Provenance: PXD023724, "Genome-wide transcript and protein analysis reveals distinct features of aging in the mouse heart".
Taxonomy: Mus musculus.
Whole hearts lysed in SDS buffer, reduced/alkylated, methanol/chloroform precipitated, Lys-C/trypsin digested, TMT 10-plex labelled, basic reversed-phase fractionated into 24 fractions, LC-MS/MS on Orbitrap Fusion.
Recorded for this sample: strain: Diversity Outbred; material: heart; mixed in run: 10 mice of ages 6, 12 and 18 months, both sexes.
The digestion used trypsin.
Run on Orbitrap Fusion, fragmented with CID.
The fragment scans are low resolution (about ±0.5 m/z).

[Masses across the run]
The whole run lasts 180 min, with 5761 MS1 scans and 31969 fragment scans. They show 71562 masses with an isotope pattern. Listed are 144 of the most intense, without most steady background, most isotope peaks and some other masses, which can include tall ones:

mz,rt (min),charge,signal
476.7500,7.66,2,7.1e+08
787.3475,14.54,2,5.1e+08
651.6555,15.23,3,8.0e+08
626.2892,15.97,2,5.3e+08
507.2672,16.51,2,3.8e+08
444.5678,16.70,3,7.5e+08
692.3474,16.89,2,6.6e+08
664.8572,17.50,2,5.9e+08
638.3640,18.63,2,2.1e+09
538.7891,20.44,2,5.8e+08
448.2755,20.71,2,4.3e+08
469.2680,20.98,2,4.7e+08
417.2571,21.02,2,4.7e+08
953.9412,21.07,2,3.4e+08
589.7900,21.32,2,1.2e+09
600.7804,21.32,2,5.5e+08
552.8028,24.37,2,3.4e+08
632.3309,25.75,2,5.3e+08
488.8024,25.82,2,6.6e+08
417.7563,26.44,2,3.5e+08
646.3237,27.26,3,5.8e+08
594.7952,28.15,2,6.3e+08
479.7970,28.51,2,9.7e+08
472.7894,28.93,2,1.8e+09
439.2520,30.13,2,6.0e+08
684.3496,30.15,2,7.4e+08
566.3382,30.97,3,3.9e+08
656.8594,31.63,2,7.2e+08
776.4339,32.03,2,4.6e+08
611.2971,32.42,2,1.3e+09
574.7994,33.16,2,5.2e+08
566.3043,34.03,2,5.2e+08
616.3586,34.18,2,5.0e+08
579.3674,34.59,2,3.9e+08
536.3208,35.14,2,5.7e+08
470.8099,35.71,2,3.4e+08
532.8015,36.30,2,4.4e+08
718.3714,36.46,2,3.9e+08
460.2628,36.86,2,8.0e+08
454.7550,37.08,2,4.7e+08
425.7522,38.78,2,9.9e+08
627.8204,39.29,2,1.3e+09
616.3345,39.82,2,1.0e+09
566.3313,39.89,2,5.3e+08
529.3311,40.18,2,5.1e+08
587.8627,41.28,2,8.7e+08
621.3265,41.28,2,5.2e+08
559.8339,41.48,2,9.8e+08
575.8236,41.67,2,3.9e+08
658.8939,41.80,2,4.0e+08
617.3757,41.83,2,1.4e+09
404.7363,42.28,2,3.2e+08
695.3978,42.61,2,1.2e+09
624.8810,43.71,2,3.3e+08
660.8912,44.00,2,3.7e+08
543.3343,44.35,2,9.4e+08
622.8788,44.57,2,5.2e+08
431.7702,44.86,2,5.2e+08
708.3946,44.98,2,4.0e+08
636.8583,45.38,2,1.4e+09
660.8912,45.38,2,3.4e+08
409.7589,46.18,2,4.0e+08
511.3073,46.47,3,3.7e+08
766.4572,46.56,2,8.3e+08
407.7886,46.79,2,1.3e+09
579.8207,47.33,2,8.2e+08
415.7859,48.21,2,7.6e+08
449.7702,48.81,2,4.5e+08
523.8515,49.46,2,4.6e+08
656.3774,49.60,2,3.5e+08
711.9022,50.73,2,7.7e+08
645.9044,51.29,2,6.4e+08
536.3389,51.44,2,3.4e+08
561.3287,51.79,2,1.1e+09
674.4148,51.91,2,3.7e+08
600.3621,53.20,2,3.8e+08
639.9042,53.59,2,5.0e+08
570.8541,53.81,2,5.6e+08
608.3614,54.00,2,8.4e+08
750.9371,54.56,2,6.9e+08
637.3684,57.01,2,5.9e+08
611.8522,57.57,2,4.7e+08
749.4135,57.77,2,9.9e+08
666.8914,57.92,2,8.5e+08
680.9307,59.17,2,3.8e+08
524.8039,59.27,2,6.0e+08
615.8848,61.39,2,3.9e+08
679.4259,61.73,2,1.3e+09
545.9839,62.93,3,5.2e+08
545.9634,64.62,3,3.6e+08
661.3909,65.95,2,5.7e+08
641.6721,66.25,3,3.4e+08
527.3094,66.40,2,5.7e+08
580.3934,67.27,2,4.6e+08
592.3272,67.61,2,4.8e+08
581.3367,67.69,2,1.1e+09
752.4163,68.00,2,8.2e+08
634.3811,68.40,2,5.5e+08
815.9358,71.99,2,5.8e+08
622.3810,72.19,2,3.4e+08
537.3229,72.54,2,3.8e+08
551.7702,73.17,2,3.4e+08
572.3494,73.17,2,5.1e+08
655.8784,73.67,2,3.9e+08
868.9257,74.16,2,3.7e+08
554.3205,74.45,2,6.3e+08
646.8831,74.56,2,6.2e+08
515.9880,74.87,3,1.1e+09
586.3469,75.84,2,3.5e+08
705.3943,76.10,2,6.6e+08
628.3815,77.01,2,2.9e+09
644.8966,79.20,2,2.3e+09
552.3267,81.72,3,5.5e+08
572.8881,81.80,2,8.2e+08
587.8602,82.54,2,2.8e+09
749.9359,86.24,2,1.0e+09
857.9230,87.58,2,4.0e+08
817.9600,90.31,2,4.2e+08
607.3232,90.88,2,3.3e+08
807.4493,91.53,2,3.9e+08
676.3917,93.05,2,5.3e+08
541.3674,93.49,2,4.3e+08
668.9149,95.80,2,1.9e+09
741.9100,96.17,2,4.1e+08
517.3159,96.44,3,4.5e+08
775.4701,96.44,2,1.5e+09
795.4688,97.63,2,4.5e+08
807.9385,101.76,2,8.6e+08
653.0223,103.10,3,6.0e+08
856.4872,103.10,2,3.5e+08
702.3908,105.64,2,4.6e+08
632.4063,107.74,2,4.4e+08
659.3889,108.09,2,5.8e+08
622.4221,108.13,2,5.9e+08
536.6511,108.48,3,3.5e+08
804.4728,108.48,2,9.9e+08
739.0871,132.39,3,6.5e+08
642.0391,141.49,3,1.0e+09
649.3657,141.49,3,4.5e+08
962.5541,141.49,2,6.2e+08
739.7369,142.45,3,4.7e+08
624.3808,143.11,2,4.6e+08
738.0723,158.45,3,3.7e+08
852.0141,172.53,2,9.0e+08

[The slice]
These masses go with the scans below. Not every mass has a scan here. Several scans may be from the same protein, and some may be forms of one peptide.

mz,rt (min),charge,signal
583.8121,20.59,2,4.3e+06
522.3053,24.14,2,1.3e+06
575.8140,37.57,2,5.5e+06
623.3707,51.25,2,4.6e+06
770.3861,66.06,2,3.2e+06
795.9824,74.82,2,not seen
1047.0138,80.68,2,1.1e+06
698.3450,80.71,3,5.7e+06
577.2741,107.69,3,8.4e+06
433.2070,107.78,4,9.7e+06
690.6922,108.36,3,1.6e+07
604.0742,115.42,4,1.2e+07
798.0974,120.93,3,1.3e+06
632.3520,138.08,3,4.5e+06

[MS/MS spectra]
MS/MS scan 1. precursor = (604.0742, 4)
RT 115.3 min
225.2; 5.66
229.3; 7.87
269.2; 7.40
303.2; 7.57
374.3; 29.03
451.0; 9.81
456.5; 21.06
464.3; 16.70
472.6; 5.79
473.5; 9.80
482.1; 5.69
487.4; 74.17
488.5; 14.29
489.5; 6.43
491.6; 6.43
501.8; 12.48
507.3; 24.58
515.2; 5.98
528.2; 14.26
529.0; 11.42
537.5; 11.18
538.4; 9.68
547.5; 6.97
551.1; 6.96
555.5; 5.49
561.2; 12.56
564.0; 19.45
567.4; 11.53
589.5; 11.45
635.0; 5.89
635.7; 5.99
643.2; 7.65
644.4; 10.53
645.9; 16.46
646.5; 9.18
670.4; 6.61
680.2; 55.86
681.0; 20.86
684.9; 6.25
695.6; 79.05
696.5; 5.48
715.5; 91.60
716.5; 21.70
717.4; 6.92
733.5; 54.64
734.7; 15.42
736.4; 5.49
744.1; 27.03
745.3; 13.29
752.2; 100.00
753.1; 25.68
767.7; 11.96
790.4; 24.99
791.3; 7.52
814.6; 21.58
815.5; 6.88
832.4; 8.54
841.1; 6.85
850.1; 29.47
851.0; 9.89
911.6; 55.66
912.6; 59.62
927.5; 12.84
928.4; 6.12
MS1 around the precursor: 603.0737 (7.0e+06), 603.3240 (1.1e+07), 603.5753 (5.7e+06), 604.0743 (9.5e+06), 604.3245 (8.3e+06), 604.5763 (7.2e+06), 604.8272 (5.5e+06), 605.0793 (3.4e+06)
Peptide candidates: unassigned

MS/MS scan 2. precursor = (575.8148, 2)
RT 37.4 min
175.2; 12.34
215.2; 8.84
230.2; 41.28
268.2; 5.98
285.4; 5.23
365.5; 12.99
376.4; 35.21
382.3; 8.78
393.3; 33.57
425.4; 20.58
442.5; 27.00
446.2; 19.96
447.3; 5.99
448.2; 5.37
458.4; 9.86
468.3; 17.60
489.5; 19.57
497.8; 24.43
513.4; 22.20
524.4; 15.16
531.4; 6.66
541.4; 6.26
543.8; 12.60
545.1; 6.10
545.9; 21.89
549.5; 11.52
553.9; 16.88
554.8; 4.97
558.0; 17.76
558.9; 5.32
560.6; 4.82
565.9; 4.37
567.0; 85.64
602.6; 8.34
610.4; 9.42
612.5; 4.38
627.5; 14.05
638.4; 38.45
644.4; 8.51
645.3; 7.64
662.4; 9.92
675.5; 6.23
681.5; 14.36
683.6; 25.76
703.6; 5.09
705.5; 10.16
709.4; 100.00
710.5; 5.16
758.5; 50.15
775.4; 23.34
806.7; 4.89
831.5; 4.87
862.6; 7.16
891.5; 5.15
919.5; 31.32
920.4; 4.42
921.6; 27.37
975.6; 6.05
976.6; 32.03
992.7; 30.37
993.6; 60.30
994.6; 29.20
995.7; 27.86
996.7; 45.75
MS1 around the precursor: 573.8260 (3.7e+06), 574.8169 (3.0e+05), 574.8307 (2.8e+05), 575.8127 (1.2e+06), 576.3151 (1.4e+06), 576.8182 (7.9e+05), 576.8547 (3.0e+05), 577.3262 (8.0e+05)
Peptide candidates:
1) (tmt)-YMNAPLGR, confident
Source protein: Putative mitochondrial transporter UCP3 (Ucp3, P56501)
Identified fragments: 175.2 = y1 | 442.5 = y4 | 513.4 = y5 | 627.5 = y6 | 758.5 = y7 | 393.3 = b1 | 524.4 = b2 | 638.4 = b3 | 709.4 = b4 | 919.5 = b6 | 976.6 = b7 | 215.2 = y2-NH3 | 365.5 = a1 | 610.4 = a3 | 891.5 = a6 | 567.0 = prec-H2O(2+) | 710.5 = b4+i | 920.4 = b6+i

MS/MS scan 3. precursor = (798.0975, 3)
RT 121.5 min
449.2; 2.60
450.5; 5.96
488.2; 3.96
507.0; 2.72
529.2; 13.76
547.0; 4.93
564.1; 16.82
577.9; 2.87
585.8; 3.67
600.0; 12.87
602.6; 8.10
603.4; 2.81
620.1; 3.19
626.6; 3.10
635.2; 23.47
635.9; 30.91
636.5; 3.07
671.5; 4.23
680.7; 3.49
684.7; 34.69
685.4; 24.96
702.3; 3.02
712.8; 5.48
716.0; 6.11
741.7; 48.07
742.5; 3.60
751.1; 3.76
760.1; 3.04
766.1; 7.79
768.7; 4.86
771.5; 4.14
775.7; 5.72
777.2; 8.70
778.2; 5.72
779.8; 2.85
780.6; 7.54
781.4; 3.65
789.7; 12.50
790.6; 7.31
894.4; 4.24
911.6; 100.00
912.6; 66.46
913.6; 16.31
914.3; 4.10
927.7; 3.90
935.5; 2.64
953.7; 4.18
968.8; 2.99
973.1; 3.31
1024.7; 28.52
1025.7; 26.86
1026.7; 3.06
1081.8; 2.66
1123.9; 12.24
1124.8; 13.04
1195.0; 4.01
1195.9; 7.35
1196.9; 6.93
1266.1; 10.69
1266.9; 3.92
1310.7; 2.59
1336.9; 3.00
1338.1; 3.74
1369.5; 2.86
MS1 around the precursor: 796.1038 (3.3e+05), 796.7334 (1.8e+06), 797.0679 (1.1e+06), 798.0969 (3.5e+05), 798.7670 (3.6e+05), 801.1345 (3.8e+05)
Peptide candidates:
1) (tmt)-NYPEGHQ(deam)AAAVLPVLDLAQR, fairly confident
2) (tmt)-N(deam)YPEGHQAAAVLPVLDLAQR, doubtful
Source protein: NADH dehydrogenase [ubiquinone] flavoprotein 2, mitochondrial (Ndufv2, Q9D6J6)
Identified fragments, assuming the first: 602.6 = y5 | 911.6 = y8 | 1024.7 = y9 | 1123.9 = y10 | 1195.0 = y11 | 1266.1 = y12 | 1336.9 = y13 | 927.7 = b6 | 529.2 = b7(2+) | 600.0 = b9(2+) | 635.2 = b10(2+) | 684.7 = b11(2+) | 741.7 = b12(2+) | 953.7 = b16(2+) | 603.4 = y5+i | 912.6 = y8+i | 1266.9 = y12+i

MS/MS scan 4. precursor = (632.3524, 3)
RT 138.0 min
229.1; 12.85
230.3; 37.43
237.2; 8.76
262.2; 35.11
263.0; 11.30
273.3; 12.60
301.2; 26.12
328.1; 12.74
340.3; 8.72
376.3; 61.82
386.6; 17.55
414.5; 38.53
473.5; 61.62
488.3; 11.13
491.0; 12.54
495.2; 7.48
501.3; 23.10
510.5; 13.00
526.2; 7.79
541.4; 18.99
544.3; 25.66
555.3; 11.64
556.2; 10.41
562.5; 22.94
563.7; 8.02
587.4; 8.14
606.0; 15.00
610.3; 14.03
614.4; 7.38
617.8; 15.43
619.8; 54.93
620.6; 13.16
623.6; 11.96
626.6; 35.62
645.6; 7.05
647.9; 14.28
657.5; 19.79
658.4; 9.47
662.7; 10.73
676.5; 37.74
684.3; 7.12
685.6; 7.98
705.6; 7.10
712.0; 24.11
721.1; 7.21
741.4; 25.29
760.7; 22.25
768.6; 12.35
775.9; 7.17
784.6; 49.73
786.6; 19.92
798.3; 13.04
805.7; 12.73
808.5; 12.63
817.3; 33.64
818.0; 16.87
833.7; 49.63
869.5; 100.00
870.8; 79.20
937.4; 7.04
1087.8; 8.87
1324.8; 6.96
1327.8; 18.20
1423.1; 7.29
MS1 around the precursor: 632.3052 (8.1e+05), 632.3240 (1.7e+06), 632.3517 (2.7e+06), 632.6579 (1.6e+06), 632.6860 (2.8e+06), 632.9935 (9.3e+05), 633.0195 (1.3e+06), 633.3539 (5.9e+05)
Peptide candidates:
1) (tmt)-ALPFWNEEIAPK(tmt), carrying a sodium ion in place of a proton (+21.982 Da) at an undetermined site, fairly confident
Source protein: Phosphoglycerate mutase 2 (Pgam2, O70250)
Identified fragments: 376.3 = y1 | 473.5 = y2 | 237.2 = y2(2+) | 657.5 = y4 | 808.5 = y5 | 937.4 = y6 | 741.4 = y10(2+) | 798.3 = y11(2+) | 301.2 = b1 | 414.5 = b2 | 1087.8 = b7 | 676.5 = b9(2+) | 712.0 = b10(2+) | 760.7 = b11(2+) | 273.3 = a1 | 544.3 = y3 or b7(2+) | 619.8 = b8(2+) or y8(2+) | 626.6 = prec-H2O(3+)

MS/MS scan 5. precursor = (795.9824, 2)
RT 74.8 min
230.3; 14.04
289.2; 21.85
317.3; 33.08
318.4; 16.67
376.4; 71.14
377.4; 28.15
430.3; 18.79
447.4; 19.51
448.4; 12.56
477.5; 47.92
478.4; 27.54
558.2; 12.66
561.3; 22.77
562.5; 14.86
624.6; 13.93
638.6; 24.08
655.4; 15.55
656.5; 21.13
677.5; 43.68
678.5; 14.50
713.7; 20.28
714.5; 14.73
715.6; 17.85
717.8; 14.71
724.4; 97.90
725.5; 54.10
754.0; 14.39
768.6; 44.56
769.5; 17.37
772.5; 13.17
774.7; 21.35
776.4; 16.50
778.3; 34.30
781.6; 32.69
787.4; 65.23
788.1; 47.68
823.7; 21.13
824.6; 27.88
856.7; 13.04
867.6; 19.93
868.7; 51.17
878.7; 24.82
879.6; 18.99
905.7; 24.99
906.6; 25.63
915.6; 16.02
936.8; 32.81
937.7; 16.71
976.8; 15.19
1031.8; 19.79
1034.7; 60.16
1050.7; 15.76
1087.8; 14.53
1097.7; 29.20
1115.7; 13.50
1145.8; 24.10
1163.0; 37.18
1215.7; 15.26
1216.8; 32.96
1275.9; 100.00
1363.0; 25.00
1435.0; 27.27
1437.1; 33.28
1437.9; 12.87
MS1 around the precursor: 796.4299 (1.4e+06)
Peptide candidates:
1) (tmt)-SPQLLVYNAK(tmt), confident
Source protein: Immunoglobulin kappa chain variable 12-41 (Igkv12-41, P01635)
Identified fragments: 376.4 = y1 | 447.4 = y2 | 724.4 = y4 | 823.7 = y5 | 936.8 = y6 | 317.3 = b1 | 655.4 = b4 | 768.6 = b5 | 867.6 = b6 | 1215.7 = b9 | 430.3 = y2-NH3 | 638.6 = b4-NH3 | 787.4 = prec-H2O(2+) | 725.5 = y4+i | 769.5 = b5+i | 937.7 = y6+i

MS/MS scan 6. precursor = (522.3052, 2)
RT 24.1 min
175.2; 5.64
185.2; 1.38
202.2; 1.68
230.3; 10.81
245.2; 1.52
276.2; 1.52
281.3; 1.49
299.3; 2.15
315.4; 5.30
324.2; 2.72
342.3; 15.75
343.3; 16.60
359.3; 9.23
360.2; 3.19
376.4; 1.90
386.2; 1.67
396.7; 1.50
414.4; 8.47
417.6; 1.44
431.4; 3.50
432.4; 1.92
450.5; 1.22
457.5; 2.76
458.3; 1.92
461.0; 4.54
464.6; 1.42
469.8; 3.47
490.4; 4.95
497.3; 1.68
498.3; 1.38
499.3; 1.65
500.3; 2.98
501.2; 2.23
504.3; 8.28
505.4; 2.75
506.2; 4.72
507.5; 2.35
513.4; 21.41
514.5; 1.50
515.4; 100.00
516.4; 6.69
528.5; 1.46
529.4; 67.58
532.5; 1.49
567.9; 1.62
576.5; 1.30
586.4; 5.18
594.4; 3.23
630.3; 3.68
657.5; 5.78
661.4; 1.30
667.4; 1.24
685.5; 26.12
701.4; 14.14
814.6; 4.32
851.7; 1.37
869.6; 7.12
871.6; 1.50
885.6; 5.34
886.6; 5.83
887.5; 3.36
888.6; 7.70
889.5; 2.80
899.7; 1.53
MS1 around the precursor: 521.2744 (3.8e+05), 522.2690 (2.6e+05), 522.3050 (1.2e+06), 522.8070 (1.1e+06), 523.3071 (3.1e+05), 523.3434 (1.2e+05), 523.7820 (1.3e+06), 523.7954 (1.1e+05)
Peptide candidates:
1) (tmt)-LADGVPSR, confident
Source protein: Immunoglobulin kappa chain variable 12-41 (Igkv12-41, P01635)
Identified fragments: 175.2 = y1 | 359.3 = y3 | 515.4 = y5 | 630.3 = y6 | 701.4 = y7 | 343.3 = b1 | 414.4 = b2 | 529.4 = b3 | 586.4 = b4 | 685.5 = b5 | 869.6 = b7 | 315.4 = a1 | 657.5 = a5 | 342.3 = y3-NH3 or y7-H2O(2+) | 513.4 = prec-H2O(2+) | 360.2 = y3+i | 516.4 = y5+i

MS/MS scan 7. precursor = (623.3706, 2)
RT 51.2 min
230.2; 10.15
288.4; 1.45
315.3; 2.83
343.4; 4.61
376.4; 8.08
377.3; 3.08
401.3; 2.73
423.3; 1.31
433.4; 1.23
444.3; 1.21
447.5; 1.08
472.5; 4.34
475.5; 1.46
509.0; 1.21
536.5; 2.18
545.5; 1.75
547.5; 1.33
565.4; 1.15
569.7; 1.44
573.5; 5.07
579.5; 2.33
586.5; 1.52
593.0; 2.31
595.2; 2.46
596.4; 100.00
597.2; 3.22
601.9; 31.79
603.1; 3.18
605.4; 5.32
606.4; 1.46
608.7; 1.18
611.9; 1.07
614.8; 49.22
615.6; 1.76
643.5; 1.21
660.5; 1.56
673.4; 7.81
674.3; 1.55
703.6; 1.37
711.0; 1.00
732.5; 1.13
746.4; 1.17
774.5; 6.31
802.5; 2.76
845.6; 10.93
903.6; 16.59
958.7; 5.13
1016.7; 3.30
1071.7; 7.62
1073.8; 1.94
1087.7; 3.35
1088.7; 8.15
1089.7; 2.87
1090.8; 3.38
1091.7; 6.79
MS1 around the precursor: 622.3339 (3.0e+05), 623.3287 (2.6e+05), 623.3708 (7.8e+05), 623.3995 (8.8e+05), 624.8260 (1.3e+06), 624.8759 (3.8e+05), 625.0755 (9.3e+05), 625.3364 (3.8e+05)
Peptide candidates:
1) (tmt)-ITQ(deam)SNAILR, confident
Source protein: Glutathione S-transferase Mu 2 (Gstm2, P15626) (or a close relative)
Identified fragments: 401.3 = y3 | 472.5 = y4 | 673.4 = y6 | 802.5 = y7 | 903.6 = y8 | 343.4 = b1 | 573.5 = b3 | 660.5 = b4 | 774.5 = b5 | 845.6 = b6 | 958.7 = b7 | 1071.7 = b8 | 315.3 = a1 | 614.8 = prec-H2O(2+) | 674.3 = y6+i

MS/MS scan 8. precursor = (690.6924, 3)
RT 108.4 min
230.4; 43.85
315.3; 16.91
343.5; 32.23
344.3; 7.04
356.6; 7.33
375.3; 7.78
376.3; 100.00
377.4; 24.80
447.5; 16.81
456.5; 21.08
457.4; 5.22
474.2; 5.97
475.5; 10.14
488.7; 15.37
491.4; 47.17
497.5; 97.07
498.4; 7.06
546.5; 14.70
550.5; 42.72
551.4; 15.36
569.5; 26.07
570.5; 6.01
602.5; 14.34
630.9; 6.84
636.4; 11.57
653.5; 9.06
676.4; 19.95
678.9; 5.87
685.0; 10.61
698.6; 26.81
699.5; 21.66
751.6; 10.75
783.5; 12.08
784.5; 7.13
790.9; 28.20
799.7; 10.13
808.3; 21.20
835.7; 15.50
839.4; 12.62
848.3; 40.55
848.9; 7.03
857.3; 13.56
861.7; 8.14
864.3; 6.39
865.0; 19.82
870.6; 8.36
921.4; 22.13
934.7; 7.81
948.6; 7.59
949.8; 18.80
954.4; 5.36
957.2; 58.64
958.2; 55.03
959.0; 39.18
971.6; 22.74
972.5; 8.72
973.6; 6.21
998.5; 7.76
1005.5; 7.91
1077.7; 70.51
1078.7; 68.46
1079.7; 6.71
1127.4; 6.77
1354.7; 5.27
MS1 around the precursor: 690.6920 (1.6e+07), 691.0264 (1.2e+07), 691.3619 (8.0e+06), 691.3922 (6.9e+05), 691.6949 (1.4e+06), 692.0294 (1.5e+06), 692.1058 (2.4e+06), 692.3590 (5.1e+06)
Peptide candidates:
1) (tmt)-LLLEYTDTSYEDK(tmt) and a sodium ion in place of a proton (+21.982 Da), position not fixed by the fragments, fairly confident
Source protein: Glutathione S-transferase Mu 2 (Gstm2, P15626)
Identified fragments: 376.3 = y1 | 491.4 = y2 | 783.5 = y4 | 870.6 = y5 | 971.6 = y6 | 751.6 = y10(2+) | 808.3 = y11(2+) | 343.5 = b1 | 456.5 = b2 | 569.5 = b3 | 698.6 = b4 | 861.7 = b5 | 550.5 = b7(2+) | 790.9 = b11(2+) | 848.3 = b12(2+) | 602.5 = y3-H2O | 1354.7 = y9-H2O | 315.3 = a1 | 685.0 = prec-H2O(3+) | 377.4 = y1+i | 457.4 = b2+i | 570.5 = b3+i | 784.5 = y4+i | 972.5 = y6+i

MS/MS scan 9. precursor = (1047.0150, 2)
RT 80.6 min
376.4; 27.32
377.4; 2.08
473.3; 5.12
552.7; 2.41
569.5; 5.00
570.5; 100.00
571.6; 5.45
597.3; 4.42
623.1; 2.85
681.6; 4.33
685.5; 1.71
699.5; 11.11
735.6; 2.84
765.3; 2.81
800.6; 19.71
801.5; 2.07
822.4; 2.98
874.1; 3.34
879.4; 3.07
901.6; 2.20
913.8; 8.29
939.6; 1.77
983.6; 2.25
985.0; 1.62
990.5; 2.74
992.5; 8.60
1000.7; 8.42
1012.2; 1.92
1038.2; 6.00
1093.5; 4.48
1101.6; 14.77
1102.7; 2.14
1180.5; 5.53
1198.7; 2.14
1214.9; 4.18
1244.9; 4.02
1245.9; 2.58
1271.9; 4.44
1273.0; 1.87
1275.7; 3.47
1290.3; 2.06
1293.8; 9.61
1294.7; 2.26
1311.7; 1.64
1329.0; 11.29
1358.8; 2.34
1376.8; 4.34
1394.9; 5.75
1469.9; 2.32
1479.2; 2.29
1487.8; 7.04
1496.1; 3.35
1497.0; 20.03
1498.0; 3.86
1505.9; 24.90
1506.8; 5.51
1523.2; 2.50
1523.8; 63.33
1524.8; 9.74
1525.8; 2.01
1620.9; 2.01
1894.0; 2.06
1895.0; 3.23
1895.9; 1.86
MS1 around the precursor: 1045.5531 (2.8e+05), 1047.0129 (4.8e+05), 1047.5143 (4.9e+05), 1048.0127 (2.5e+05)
Peptide candidates:
1) FC(cam)C(cam)EPAGGLTSLTEPPK(tmt), confident
Source protein: NADH dehydrogenase [ubiquinone] flavoprotein 2, mitochondrial (Ndufv2, Q9D6J6)
Identified fragments: 376.4 = y1 | 473.3 = y2 | 570.5 = y3 | 699.5 = y4 | 800.6 = y5 | 913.8 = y6 | 1000.7 = y7 | 1101.6 = y8 | 1214.9 = y9 | 1271.9 = y10 | 1329.0 = y11 | 1497.0 = y13 | 597.3 = b4 | 765.3 = b6 | 822.4 = b7 | 879.4 = b8 | 992.5 = b9 | 1093.5 = b10 | 1180.5 = b11 | 1293.8 = b12 | 1394.9 = b13 | 1523.8 = b14 | 1620.9 = b15 | 681.6 = y4-H2O | 983.6 = y7-NH3 | 1275.7 = b12-H2O | 1376.8 = b13-H2O | 1505.9 = b14-H2O | 569.5 = a4 | 1038.2 = prec-H2O(2+) | 377.4 = y1+i | 571.6 = y3+i | 801.5 = y5+i | 1102.7 = y8+i | 1273.0 = y10+i | 1294.7 = b12+i | 1498.0 = y13+i | 1506.8 = b14-H2O+i | 1524.8 = b14+i

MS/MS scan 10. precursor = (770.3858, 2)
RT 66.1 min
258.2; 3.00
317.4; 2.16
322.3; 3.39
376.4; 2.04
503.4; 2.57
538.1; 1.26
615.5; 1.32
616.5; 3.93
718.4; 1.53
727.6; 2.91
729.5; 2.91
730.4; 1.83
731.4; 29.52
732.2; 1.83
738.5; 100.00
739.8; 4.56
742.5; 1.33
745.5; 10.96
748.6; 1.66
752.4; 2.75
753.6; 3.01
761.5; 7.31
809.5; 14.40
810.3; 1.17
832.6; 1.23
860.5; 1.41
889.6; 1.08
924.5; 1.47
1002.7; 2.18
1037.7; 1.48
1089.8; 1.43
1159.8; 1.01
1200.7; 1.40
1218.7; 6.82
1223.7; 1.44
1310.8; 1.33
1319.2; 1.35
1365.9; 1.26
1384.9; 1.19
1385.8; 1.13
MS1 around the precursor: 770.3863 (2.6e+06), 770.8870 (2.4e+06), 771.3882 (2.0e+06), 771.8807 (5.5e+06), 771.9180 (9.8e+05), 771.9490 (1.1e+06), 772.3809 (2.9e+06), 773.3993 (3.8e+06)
Peptide candidates:
1) (tmt)-SWIDTGLSEM(ox)R, confident
Source protein: Alpha-crystallin B chain (Cryab, P23927)
Identified fragments: 322.3 = y2 | 809.5 = y7 | 503.4 = b2 | 616.5 = b3 | 731.4 = b4 | 832.6 = b5 | 889.6 = b6 | 1002.7 = b7 | 1218.7 = b9 | 1200.7 = b9-H2O | 761.5 = prec-H2O(2+) | 732.2 = b4+i | 810.3 = y7+i

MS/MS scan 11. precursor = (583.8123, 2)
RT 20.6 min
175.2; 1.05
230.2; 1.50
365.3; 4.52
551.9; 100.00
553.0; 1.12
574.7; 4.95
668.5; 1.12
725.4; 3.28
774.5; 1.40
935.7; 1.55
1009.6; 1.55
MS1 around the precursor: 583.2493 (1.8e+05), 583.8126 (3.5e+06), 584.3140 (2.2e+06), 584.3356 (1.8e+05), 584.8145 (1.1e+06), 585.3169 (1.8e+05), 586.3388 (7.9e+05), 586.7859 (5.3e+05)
Against scan 2, the neutral mass is about 16.00 Da heavier. Shared peaks include scan 2's y1. Moved by the same mass: scan 2's b4 to 725.4, b6 to 935.7.
Peptide candidates:
1) (tmt)-YM(ox)NAPLGR, fairly confident
Source protein: Putative mitochondrial transporter UCP3 (Ucp3, P56501)
Identified fragments: 175.2 = y1 | 725.4 = b4 | 935.7 = b6 | 365.3 = a1 | 574.7 = prec-H2O(2+)

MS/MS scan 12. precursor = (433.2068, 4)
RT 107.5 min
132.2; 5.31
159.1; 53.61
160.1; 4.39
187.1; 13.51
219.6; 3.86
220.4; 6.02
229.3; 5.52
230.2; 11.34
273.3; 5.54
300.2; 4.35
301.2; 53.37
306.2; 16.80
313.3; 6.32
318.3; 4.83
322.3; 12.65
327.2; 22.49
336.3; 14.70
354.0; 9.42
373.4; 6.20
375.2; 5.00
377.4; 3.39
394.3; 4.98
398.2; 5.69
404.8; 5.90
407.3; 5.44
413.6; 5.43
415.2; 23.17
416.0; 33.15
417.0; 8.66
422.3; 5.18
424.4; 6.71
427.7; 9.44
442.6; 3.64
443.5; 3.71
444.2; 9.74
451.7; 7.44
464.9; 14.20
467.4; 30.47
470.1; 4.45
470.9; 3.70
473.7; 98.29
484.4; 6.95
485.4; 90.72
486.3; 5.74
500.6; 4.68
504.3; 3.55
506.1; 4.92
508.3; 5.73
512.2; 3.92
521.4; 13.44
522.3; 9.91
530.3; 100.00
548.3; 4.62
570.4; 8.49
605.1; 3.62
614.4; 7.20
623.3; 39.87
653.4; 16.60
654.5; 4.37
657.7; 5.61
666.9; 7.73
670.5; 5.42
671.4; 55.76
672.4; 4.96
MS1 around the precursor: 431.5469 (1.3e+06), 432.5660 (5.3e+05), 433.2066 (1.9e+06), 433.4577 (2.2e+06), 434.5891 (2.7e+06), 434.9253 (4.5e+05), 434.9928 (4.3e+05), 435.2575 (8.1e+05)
Peptide candidates:
1) (tmt)-APSWIDTGLSEMR, carrying a calcium ion in place of two protons (+37.947 Da) at an undetermined site, fairly confident
Source protein: Alpha-crystallin B chain (Cryab, P23927)
Identified fragments: 306.2 = y2 | 473.7 = y8(2+) | 530.3 = y9(2+) | 623.3 = y10(2+) | 666.9 = y11(2+) | 301.2 = b1 | 398.2 = b2 | 485.4 = b3 | 671.4 = b4 | 336.3 = b4(2+) | 548.3 = b8(2+) | 464.9 = y8-H2O(2+) | 521.4 = y9-H2O(2+) | 467.4 = b3-H2O | 653.4 = b4-H2O | 159.1 = imm(W) | 486.3 = b3+i | 654.5 = b4-H2O+i | 672.4 = b4+i

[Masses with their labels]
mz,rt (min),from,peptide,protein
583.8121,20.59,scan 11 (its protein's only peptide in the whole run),(tmt)-YM(ox)NAPLGR,Ucp3 (rests on one peptide)
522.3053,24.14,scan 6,(tmt)-LADGVPSR,Igkv12-41
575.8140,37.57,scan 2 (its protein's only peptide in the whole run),(tmt)-YMNAPLGR,Ucp3 (rests on one peptide)
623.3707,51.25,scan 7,(tmt)-ITQ(deam)SNAILR,Gstm2 (or a close relative)
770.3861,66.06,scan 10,(tmt)-SWIDTGLSEM(ox)R,Cryab
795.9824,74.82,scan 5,(tmt)-SPQLLVYNAK(tmt),Igkv12-41
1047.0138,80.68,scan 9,FC(cam)C(cam)EPAGGLTSLTEPPK(tmt),Ndufv2
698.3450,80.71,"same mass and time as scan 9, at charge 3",FC(cam)C(cam)EPAGGLTSLTEPPK(tmt),Ndufv2
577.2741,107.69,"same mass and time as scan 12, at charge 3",(tmt)-APSWIDTGLSEMR + a calcium ion in place of two protons (+37.947 Da) (site open),Cryab
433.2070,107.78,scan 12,(tmt)-APSWIDTGLSEMR with a calcium ion in place of two protons (+37.947 Da) (unlocalised),Cryab
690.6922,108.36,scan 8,"(tmt)-LLLEYTDTSYEDK(tmt) plus a sodium ion in place of a proton (+21.982 Da), site not determined",Gstm2
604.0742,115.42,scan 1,unknown,-
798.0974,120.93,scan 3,(tmt)-NYPEGHQ(deam)AAAVLPVLDLAQR (site uncertain),Ndufv2
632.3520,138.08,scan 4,"(tmt)-ALPFWNEEIAPK(tmt), carrying a sodium ion in place of a proton (+21.982 Da) at an undetermined site",Pgam2

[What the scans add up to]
- Scans 3 and 9: 2 peptides of NADH dehydrogenase [ubiquinone] flavoprotein 2, mitochondrial (Ndufv2, Q9D6J6). These scans cover residues 68-87 and 222-238 of its 248 residues.
- Scans 5 and 6: 2 peptides of Immunoglobulin kappa chain variable 12-41 (Igkv12-41, P01635). These scans cover residues 63-72 and 74-81 of its 115 residues.
- Scans 7 and 8: 2 peptides of Glutathione S-transferase Mu 2 (Gstm2, P15626). These scans cover residues 19-31 and 70-78 of its 218 residues. 1 of the peptides could also come from a close relative.
- Scans 10 and 12: 2 peptides of Alpha-crystallin B chain (Cryab, P23927). These scans cover residues 57-69 of its 175 residues.